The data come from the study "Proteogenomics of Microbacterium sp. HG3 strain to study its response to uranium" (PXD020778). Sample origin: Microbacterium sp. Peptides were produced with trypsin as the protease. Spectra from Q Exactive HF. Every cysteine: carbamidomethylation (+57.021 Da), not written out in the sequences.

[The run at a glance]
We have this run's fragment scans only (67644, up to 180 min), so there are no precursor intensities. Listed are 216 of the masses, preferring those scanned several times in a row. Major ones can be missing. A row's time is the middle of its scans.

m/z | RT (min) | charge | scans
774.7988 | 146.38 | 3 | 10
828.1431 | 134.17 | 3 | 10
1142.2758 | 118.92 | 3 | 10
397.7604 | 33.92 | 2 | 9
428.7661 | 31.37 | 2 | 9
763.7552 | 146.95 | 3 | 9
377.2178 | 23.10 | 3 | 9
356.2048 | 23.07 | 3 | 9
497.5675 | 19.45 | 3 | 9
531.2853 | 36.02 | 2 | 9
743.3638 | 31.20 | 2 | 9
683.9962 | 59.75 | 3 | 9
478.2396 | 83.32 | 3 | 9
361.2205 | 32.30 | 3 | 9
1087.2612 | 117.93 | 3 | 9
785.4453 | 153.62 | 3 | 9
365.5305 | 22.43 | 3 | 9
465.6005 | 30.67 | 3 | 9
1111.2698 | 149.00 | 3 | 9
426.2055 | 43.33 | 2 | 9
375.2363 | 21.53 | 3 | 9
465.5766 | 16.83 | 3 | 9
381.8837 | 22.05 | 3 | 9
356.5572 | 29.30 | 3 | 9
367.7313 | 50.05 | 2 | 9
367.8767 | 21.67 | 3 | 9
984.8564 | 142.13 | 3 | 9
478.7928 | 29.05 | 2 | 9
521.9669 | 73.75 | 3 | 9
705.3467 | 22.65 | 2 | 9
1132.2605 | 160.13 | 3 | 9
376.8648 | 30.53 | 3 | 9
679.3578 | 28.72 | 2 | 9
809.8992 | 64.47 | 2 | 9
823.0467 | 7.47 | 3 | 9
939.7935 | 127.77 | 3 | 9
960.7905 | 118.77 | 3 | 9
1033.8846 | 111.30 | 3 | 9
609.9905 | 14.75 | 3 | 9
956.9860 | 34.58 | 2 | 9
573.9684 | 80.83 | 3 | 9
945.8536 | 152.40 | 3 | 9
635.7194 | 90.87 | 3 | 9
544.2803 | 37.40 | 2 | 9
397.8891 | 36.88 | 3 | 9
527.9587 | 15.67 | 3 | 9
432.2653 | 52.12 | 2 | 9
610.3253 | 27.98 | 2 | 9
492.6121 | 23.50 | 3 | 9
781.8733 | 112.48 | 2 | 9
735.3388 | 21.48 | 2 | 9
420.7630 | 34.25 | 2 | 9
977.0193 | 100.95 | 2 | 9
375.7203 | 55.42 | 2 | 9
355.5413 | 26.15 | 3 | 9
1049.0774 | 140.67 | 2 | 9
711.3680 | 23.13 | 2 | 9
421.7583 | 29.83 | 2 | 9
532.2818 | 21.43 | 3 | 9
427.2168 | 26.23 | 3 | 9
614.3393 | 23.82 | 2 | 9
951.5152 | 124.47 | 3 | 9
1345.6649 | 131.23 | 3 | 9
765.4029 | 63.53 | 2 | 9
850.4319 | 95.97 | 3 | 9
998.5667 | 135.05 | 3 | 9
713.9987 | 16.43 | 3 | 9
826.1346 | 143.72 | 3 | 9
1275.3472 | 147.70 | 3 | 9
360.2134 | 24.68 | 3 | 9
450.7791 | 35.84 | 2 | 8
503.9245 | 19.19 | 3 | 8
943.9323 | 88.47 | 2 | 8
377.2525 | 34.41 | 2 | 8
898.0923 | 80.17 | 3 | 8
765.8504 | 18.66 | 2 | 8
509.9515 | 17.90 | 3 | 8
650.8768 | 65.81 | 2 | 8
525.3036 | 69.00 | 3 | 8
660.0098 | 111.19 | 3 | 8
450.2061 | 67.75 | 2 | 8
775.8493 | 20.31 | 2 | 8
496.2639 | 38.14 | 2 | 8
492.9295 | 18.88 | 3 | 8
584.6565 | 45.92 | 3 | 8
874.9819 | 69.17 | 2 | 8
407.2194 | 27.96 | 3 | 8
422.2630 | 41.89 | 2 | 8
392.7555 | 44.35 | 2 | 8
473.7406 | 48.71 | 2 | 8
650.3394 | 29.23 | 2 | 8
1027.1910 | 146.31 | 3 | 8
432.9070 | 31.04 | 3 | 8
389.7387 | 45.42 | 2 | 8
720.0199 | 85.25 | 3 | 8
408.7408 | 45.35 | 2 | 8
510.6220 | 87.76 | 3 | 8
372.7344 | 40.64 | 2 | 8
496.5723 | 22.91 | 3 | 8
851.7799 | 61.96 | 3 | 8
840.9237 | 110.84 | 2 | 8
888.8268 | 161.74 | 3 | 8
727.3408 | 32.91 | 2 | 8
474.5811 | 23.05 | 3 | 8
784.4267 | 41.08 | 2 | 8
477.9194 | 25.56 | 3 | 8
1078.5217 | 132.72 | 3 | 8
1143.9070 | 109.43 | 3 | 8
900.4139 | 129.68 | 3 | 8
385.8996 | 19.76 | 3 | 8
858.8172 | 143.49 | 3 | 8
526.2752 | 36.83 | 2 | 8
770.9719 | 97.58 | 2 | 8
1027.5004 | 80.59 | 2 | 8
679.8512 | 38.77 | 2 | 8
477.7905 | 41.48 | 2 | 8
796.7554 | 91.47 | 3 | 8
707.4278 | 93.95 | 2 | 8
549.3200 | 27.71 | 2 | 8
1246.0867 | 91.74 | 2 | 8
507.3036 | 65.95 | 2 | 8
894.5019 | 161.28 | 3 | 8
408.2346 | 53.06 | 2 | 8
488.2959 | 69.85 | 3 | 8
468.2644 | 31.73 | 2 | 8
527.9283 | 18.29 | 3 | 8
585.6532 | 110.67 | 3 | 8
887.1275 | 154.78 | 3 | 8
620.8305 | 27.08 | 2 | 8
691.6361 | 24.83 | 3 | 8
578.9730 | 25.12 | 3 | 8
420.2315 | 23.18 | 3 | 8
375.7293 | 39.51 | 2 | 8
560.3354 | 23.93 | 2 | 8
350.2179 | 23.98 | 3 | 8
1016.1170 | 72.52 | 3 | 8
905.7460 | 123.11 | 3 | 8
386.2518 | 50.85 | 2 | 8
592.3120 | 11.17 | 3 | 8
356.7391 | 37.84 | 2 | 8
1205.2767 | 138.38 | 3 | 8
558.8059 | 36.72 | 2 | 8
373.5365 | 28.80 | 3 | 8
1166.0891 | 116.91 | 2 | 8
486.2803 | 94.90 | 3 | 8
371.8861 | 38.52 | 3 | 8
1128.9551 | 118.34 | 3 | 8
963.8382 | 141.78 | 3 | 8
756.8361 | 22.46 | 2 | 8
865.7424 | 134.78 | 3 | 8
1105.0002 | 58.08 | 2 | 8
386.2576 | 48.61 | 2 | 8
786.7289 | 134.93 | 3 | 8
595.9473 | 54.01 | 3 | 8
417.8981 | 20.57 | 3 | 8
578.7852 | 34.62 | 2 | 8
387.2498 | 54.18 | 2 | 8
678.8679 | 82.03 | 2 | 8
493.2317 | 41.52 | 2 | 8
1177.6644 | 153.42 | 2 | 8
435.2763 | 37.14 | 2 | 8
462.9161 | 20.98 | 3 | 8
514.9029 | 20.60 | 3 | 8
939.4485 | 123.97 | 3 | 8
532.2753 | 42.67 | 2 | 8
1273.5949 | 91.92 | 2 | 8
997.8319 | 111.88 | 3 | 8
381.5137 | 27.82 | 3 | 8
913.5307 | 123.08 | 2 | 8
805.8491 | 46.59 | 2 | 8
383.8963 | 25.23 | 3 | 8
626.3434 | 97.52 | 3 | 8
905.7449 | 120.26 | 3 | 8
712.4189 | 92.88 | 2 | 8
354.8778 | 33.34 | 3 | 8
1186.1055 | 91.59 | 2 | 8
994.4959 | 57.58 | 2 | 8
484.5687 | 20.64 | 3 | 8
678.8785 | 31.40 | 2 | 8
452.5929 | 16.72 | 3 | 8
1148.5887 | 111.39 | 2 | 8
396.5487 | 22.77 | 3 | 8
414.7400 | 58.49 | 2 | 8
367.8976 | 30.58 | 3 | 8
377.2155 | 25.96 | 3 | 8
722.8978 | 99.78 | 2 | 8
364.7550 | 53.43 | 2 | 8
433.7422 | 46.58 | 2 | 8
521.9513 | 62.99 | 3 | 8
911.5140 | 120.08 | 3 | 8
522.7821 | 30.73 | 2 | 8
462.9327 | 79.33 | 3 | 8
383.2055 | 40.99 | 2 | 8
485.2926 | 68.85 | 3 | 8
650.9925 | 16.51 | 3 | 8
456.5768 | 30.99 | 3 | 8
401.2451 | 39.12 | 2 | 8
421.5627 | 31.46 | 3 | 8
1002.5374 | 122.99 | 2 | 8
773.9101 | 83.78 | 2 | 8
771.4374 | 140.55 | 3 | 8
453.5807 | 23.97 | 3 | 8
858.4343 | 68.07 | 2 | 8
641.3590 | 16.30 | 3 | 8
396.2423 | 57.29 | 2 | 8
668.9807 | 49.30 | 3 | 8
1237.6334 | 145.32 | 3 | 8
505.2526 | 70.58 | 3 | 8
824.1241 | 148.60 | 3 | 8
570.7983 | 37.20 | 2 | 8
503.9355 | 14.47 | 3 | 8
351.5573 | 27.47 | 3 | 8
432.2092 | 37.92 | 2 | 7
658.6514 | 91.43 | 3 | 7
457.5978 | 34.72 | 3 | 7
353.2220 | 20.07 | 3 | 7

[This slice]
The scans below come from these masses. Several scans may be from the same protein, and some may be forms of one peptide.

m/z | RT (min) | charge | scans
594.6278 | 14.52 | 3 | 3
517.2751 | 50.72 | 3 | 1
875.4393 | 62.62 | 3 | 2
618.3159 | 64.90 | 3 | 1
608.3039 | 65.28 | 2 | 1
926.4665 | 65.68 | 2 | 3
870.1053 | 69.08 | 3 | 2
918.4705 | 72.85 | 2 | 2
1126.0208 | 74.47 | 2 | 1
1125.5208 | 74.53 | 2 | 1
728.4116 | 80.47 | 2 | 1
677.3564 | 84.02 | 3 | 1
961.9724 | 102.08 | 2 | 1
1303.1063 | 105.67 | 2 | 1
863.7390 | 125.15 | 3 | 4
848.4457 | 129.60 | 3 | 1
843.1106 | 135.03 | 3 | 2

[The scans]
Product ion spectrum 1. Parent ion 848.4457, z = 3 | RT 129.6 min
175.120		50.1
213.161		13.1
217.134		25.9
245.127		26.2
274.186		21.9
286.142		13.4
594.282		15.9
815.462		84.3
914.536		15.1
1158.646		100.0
Marked peaks: {"175.120": "y1+ +R", "274.186": "y2+ +V", "815.462": "y7+", "914.536": "y8+ +V", "1158.646": "y10+ +PF", "217.134": "internal PF-CO", "245.127": "internal PF", "286.142": "internal GLD"}
Interpretation: AM[+15.9949]LAEAAGLDPSELPFVGELIEVR [about even, 60%]

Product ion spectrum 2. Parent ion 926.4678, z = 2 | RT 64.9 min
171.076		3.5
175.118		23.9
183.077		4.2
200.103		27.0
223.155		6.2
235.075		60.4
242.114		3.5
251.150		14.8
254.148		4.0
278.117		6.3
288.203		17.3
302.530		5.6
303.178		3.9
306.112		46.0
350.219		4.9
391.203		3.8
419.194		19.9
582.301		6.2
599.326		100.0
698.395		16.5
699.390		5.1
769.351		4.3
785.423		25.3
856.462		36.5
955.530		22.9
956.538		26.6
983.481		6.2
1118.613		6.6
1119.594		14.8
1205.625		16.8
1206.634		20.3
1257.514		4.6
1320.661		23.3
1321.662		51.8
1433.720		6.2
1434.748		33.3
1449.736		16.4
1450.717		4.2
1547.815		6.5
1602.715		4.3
Marked peaks: {"175.118": "y1+ +R", "303.178": "y2+ +Q", "599.326": "y5+ +PAQ", "698.395": "y6+ +V", "785.423": "y7+ +S", "856.462": "y8+ +A", "955.530": "y9+ +V", "1205.625": "y11+ +SY", "1320.661": "y12+ +D", "1433.720": "y13+ +L", "235.075": "b2+ +M[+15.9949]S", "306.112": "b3+ +A", "419.194": "b4+ +L", "582.301": "y5-NH3+", "171.076": "b2-CH4SO+", "242.114": "b3-CH4SO+", "278.117": "a3+", "391.203": "a4+", "200.103": "internal AQ", "956.538": "y9+ isotope", "1206.634": "y11+ isotope"}
Interpretation: M[+15.9949]SALLDSYVASVPAQQR [almost certain, 99%]

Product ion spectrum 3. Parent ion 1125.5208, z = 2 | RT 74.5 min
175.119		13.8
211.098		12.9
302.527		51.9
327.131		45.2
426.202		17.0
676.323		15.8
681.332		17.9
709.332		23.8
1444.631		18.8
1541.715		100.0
Marked peaks: {"175.119": "y1+ +R", "676.323": "y6+", "1444.631": "y14+", "1541.715": "y15+ +P", "426.202": "b5+", "709.332": "b7+ +PW", "681.332": "a7+", "327.131": "internal PGGD"}
Interpretation: VPGGDPWPPADAVAEDATVDDR [about even, 60%]

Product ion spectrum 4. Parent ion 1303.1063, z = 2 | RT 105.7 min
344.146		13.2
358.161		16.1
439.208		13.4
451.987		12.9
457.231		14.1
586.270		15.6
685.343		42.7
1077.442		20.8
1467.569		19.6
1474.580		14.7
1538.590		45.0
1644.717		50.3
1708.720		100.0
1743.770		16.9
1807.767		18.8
Marked peaks: {"1077.442": "y10+", "1467.569": "y13+ +NEM[+15.9949]", "1538.590": "y14+ +A", "1708.720": "y16+ +GL", "1807.767": "y17+ +V", "344.146": "b3+ +LDD", "457.231": "b4+ +L", "586.270": "b5+ +E", "685.343": "b6+ +V", "1644.717": "y16-CH4SO+", "358.161": "internal DLE"}
Interpretation: LDDLEVLVGLANEM[+15.9949]GDEDSAQEAR [highly likely, 90%]

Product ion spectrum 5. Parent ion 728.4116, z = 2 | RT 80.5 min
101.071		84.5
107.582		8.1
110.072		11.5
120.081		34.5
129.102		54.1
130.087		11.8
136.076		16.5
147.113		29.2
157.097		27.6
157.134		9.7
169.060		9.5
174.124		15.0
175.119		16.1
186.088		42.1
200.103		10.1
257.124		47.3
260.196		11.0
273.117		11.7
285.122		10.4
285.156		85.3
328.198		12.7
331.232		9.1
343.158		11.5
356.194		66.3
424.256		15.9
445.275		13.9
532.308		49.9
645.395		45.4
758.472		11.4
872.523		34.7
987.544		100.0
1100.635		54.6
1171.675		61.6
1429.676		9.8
Marked peaks: {"147.113": "y1+ +K", "260.196": "y2+ +I", "331.232": "y3+ +A", "445.275": "y4+ +N", "532.308": "y5+ +S", "645.395": "y6+ +L", "758.472": "y7+ +L", "872.523": "y8+ +N", "987.544": "y9+ +D", "1100.635": "y10+ +I", "1171.675": "y11+ +A", "157.097": "b2+ +VG", "285.156": "b3+ +Q", "356.194": "b4+ +A", "130.087": "y1-NH3+", "129.102": "a2+", "328.198": "a4+", "186.088": "internal GQ", "200.103": "internal QA", "257.124": "internal GQA", "101.071": "Imm-Q"}
Interpretation: VGQAIDNLLSNAIK [almost certain, 99%]
Source protein: histidine kinase (PWF71_04580, A0AAJ5VCW5, Microbacterium maritypicum)

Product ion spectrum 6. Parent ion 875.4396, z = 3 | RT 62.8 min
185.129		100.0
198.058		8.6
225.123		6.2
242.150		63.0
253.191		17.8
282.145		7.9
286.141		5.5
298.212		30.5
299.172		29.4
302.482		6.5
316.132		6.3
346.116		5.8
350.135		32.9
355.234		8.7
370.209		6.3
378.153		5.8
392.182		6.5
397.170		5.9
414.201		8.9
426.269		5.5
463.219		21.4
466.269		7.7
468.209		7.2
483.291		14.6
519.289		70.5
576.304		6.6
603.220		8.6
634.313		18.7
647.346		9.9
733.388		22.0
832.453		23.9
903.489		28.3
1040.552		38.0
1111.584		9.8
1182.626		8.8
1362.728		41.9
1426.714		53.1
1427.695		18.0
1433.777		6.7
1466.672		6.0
Marked peaks: {"519.289": "y5+", "634.313": "y6+ +D", "733.388": "y7+ +V", "832.453": "y8+ +V", "903.489": "y9+ +A", "1040.552": "y10+ +H", "1111.584": "y11+ +A", "1182.626": "y12+ +A", "1426.714": "y14+ +PM[+15.9949]", "185.129": "b2+ +AI", "298.212": "b3+ +L", "426.269": "b4+ +Q", "483.291": "b5+ +G", "466.269": "b5-NH3+", "242.150": "internal LQ", "286.141": "internal GLD", "299.172": "internal LQG", "316.132": "internal APM[+15.9949]", "346.116": "internal GCQ", "355.234": "internal ILQ", "414.201": "internal QGLD"}
Interpretation: AILQGLDAGCQAPM[+15.9949]AAHAVVDGSSIR [almost certain, 99%]

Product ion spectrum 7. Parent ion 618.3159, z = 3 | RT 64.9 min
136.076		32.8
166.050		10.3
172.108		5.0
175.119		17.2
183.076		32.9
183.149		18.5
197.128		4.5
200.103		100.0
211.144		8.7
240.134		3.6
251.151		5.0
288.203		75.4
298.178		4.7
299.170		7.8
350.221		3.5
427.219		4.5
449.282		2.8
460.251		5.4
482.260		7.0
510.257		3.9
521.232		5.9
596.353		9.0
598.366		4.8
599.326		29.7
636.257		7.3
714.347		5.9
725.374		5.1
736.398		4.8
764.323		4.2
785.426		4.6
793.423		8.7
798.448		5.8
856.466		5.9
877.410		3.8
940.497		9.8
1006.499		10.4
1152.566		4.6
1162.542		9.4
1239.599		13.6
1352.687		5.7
Marked peaks: {"175.119": "y1+ +R", "599.326": "y5+", "785.426": "y7+ +SV", "856.466": "y8+ +A", "136.076": "Imm-Y"}
Interpretation: M[+15.9949]SALLDSYVASVPAQQR selected as M+1 [more likely than not, 70%]

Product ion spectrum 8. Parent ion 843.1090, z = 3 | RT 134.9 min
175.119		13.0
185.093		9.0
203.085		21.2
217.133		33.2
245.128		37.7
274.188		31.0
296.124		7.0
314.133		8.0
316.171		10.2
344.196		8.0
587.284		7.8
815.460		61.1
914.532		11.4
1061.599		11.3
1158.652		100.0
Marked peaks: {"175.119": "y1+ +R", "274.188": "y2+ +V", "815.460": "y7+", "914.532": "y8+ +V", "1061.599": "y9+ +F", "1158.652": "y10+ +P", "203.085": "b2+ +AM", "316.171": "b3+ +L", "587.284": "b6+ +AEA", "185.093": "internal PS", "217.133": "internal PF-CO", "245.128": "internal PF", "296.124": "internal PSE-H2O", "314.133": "internal PSE", "344.196": "internal PFV"}
Interpretation: AMLAEAAGLDPSELPFVGELIEVR [highly likely, 90%]

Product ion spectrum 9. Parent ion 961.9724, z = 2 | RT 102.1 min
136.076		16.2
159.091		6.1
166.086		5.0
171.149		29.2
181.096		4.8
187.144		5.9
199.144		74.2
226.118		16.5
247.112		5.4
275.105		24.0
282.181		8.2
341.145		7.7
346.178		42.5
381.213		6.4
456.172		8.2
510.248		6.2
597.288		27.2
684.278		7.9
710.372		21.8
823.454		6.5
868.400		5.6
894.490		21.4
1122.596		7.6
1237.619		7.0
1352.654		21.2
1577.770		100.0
Marked peaks: {"381.213": "y3+ +YAK", "510.248": "y4+ +E", "597.288": "y5+ +S", "710.372": "y6+ +I", "823.454": "y7+ +I", "894.490": "y8+ +A", "1122.596": "y10+ +LD", "1237.619": "y11+ +D", "1352.654": "y12+ +D", "1577.770": "y14+ +PQ", "199.144": "b2+ +VV", "346.178": "b3+ +M[+15.9949]", "282.181": "b3-CH4SO+", "171.149": "a2+", "226.118": "internal PQ", "247.112": "internal VM[+15.9949]", "341.145": "internal PQD", "456.172": "internal PQDD", "684.278": "internal PQDDLD", "136.076": "Imm-Y"}
Interpretation: VVM[+15.9949]PQDDLDAIISEYAK [almost certain, 99%]

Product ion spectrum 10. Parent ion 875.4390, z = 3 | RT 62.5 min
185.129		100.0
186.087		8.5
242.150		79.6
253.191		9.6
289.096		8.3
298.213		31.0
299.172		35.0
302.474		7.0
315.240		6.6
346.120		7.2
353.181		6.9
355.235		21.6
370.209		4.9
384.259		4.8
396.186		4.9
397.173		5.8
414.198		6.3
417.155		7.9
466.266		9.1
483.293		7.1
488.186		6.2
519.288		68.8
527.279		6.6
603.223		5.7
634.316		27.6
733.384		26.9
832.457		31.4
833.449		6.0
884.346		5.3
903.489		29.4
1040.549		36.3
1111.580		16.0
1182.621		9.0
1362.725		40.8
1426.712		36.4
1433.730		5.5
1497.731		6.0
The same precursor as scan 6 and at about the same time. Recurring here: scan 6's y6+, y7+, y8+, y9+, y10+, y11+, y12+ and y14+.
Marked peaks: {"519.288": "y5+", "634.316": "y6+ +D", "733.384": "y7+ +V", "832.457": "y8+ +V", "903.489": "y9+ +A", "1040.549": "y10+ +H", "1111.580": "y11+ +A", "1182.621": "y12+ +A", "1426.712": "y14+ +PM[+15.9949]", "185.129": "b2+ +AI", "298.213": "b3+ +L", "483.293": "b5+ +QG", "466.266": "b5-NH3+", "186.087": "internal QG", "242.150": "internal LQ", "289.096": "internal CQ", "299.172": "internal LQG", "346.120": "internal GCQ", "355.235": "internal ILQ", "414.198": "internal QGLD", "417.155": "internal AGCQ"}
Interpretation: AILQGLDAGCQAPM[+15.9949]AAHAVVDGSSIR [almost certain, 99%]

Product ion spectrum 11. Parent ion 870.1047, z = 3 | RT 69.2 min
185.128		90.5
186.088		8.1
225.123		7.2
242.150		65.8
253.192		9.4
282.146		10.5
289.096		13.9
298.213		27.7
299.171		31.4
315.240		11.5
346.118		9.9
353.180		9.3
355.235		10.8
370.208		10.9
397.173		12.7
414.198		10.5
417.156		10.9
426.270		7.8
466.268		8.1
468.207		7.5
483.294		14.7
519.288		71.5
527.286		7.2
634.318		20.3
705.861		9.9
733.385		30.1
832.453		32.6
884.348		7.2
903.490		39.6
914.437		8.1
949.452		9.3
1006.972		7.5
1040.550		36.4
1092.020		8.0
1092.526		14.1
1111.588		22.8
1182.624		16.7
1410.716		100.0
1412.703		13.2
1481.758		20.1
Relative to scan 10, this peptide measures about 16.00 Da lighter. Recurring here: scan 10's y5+, y6+, y7+, y8+, y9+, y10+, y11+ and y12+. Shifted by that mass: scan 10's y14+ to 1410.716.
Marked peaks: {"519.288": "y5+", "634.318": "y6+ +D", "733.385": "y7+ +V", "832.453": "y8+ +V", "903.490": "y9+ +A", "1040.550": "y10+ +H", "1111.588": "y11+ +A", "1182.624": "y12+ +A", "1410.716": "y14+ +PM", "705.861": "y14++", "1481.758": "y15+ +A", "949.452": "y19++", "1006.972": "y20++ +D", "1092.020": "y22++ +GL", "185.128": "b2+ +AI", "298.213": "b3+ +L", "426.270": "b4+ +Q", "483.294": "b5+ +G", "466.268": "b5-NH3+", "186.088": "internal QG", "242.150": "internal LQ", "289.096": "internal CQ", "299.171": "internal LQG", "346.118": "internal GCQ", "355.235": "internal ILQ", "414.198": "internal QGLD", "417.156": "internal AGCQ", "1092.526": "y22++ isotope"}
Interpretation: AILQGLDAGCQAPMAAHAVVDGSSIR [almost certain, 99%]

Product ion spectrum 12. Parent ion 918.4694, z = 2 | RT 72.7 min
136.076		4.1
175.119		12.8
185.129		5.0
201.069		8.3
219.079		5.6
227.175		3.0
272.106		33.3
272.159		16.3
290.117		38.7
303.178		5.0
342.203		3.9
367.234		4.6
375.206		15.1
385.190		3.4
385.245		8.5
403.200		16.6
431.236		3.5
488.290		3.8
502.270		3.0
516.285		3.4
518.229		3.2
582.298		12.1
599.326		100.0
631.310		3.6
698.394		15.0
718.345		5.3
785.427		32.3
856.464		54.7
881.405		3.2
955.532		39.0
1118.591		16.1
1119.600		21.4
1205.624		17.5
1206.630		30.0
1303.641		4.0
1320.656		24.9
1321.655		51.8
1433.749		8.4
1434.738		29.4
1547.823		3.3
Compared with scan 2, the neutral mass is about 16.00 Da lighter. The peaks in common include scan 2's y5+, y6+, y7+, y8+, y9+, y11+, y12+ and y13+. Moved by the same mass: that scan's b2+ to 219.079, b3+ to 290.117, b4+ to 403.200.
Marked peaks: {"175.119": "y1+ +R", "303.178": "y2+ +Q", "431.236": "y3+ +Q", "502.270": "y4+ +A", "599.326": "y5+ +P", "698.394": "y6+ +V", "785.427": "y7+ +S", "856.464": "y8+ +A", "955.532": "y9+ +V", "1118.591": "y10+ +Y", "1205.624": "y11+ +S", "1320.656": "y12+ +D", "1433.749": "y13+ +L", "219.079": "b2+ +MS", "290.117": "b3+ +A", "403.200": "b4+ +L", "516.285": "b5+ +L", "631.310": "b6+ +D", "718.345": "b7+ +S", "881.405": "b8+ +Y", "582.298": "y5-NH3+", "1303.641": "y12-NH3+", "201.069": "b2-H2O+", "272.106": "b3-H2O+", "385.190": "b4-H2O+", "375.206": "a4+", "488.290": "a5+", "185.129": "internal AL", "227.175": "internal LL", "272.159": "internal SAL", "342.203": "internal LLD", "385.245": "internal SALL", "136.076": "Imm-Y", "1119.600": "y10+ isotope"}
Interpretation: MSALLDSYVASVPAQQR [almost certain, 99%]

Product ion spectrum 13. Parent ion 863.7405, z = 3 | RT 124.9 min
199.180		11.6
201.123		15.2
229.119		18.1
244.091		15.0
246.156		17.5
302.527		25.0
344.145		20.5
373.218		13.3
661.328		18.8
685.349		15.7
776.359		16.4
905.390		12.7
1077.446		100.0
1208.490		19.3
Against scan 4, the neutral mass is about 16.00 Da lighter. Shared peaks include scan 4's b3+, b6+ and y10+.
Marked peaks: {"246.156": "y2+ +AR", "661.328": "y6+", "776.359": "y7+ +D", "905.390": "y8+ +E", "1077.446": "y10+ +GD", "1208.490": "y11+ +M", "229.119": "b2+ +LD", "344.145": "b3+ +D", "685.349": "b6+ +LEV", "201.123": "a2+", "244.091": "internal NE"}
Interpretation: LDDLEVLVGLANEMGDEDSAQEAR [highly likely, 90%]

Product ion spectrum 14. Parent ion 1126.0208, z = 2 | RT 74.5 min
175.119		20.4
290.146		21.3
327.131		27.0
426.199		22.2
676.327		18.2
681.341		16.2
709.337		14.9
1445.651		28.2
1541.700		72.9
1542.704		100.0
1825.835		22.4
Marked peaks: {"175.119": "y1+ +R", "290.146": "y2+ +D", "676.327": "y6+", "1541.700": "y15+", "426.199": "b5+", "709.337": "b7+ +PW", "681.341": "a7+", "327.131": "internal PGGD", "1542.704": "y15+ isotope"}
Interpretation: VPGGDPWPPADAVAEDATVDDR selected as M+1 [about even, 60%]

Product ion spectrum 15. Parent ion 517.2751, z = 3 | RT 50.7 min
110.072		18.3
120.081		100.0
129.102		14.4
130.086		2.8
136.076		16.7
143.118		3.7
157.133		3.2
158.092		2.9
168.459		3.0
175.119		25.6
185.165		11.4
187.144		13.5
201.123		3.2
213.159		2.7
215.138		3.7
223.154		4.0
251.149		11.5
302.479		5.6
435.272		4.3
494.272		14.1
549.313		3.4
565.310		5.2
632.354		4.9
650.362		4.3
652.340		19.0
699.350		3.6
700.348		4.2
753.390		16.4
Marked peaks: {"494.272": "y4+", "565.310": "y5+ +A", "652.340": "y6+ +S", "753.390": "y7+ +T", "251.149": "b2+ +HL", "435.272": "b4+ +LA", "549.313": "b5+ +N", "650.362": "b6+ +T", "632.354": "b6-H2O+", "223.154": "a2+", "110.072": "Imm-H", "120.081": "Imm-F", "136.076": "Imm-Y"}
Interpretation: HLLANTFTSAYVRG [almost certain, 99%]

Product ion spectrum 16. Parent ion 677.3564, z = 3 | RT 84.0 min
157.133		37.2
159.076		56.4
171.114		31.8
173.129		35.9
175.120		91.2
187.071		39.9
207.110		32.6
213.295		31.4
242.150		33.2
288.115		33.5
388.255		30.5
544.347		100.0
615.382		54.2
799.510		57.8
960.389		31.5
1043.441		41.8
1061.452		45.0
Marked peaks: {"388.255": "y3+ +LQK", "544.347": "y5+ +GV", "615.382": "y6+ +A", "799.510": "y8+ +AL", "187.071": "b2+ +DA", "288.115": "b3+ +T", "960.389": "b9+", "1061.452": "b10+ +T", "1043.441": "b10-H2O+", "159.076": "a2+", "171.114": "internal AV", "242.150": "internal LQ"}
Interpretation: DATYDSHAVTVAALAGVLQK [highly likely, 90%]

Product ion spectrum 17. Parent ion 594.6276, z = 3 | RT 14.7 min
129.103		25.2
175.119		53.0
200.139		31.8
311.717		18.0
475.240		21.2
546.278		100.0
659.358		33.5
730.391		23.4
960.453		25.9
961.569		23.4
Marked peaks: {"175.119": "y1+ +R", "475.240": "y3+ +HY", "546.278": "y4+ +A", "659.358": "y5+ +I", "730.391": "y6+ +A", "960.453": "y8+ +DD"}
Interpretation: KDDRGHLDDAIAHYR [highly likely, 90%]

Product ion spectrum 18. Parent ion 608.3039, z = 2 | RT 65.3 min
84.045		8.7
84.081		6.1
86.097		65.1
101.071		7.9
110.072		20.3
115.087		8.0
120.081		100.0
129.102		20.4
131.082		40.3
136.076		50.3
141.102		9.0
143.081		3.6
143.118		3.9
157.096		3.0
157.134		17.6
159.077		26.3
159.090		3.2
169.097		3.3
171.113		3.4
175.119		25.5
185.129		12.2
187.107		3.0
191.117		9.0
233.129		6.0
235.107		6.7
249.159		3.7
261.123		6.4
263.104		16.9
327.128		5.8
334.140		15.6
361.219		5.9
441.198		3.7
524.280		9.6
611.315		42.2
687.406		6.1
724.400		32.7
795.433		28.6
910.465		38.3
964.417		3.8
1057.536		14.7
Marked peaks: {"175.119": "y1+ +R", "361.219": "y3+ +SV", "524.280": "y4+ +Y", "611.315": "y5+ +S", "724.400": "y6+ +L", "795.433": "y7+ +A", "910.465": "y8+ +D", "1057.536": "y9+ +F", "159.077": "b2+ +SA", "131.082": "a2+", "157.134": "internal AL-CO", "169.097": "internal SV-H2O", "185.129": "internal AL", "187.107": "internal SV", "235.107": "internal FD-CO", "263.104": "internal FD", "334.140": "internal AFD", "86.097": "Imm-L/I", "120.081": "Imm-F", "136.076": "Imm-Y"}
Interpretation: SAFDALSYSVR [almost certain, 99%]

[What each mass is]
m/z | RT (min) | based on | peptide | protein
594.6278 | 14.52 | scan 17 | KDDRGHLDDAIAHYR | -
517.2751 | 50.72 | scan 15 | HLLANTFTSAYVRG | -
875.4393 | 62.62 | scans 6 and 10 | AILQGLDAGCQAPM[+15.9949]AAHAVVDGSSIR | -
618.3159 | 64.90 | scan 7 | M[+15.9949]SALLDSYVASVPAQQR selected as M+1 (uncertain) | -
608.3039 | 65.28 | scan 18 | SAFDALSYSVR | -
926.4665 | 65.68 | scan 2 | M[+15.9949]SALLDSYVASVPAQQR | -
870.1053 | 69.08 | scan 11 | AILQGLDAGCQAPMAAHAVVDGSSIR | -
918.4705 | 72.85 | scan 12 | MSALLDSYVASVPAQQR | -
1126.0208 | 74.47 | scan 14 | VPGGDPWPPADAVAEDATVDDR selected as M+1 (uncertain) | -
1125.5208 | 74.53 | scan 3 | VPGGDPWPPADAVAEDATVDDR (uncertain) | -
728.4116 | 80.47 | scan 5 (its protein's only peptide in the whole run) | VGQAIDNLLSNAIK | histidine kinase (A0AAJ5VCW5) (rests on one peptide)
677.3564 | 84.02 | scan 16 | DATYDSHAVTVAALAGVLQK | -
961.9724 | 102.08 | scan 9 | VVM[+15.9949]PQDDLDAIISEYAK | -
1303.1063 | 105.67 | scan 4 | LDDLEVLVGLANEM[+15.9949]GDEDSAQEAR | -
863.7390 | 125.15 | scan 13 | LDDLEVLVGLANEMGDEDSAQEAR | -
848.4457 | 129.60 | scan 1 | AM[+15.9949]LAEAAGLDPSELPFVGELIEVR (uncertain) | -
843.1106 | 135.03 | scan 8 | AMLAEAAGLDPSELPFVGELIEVR | -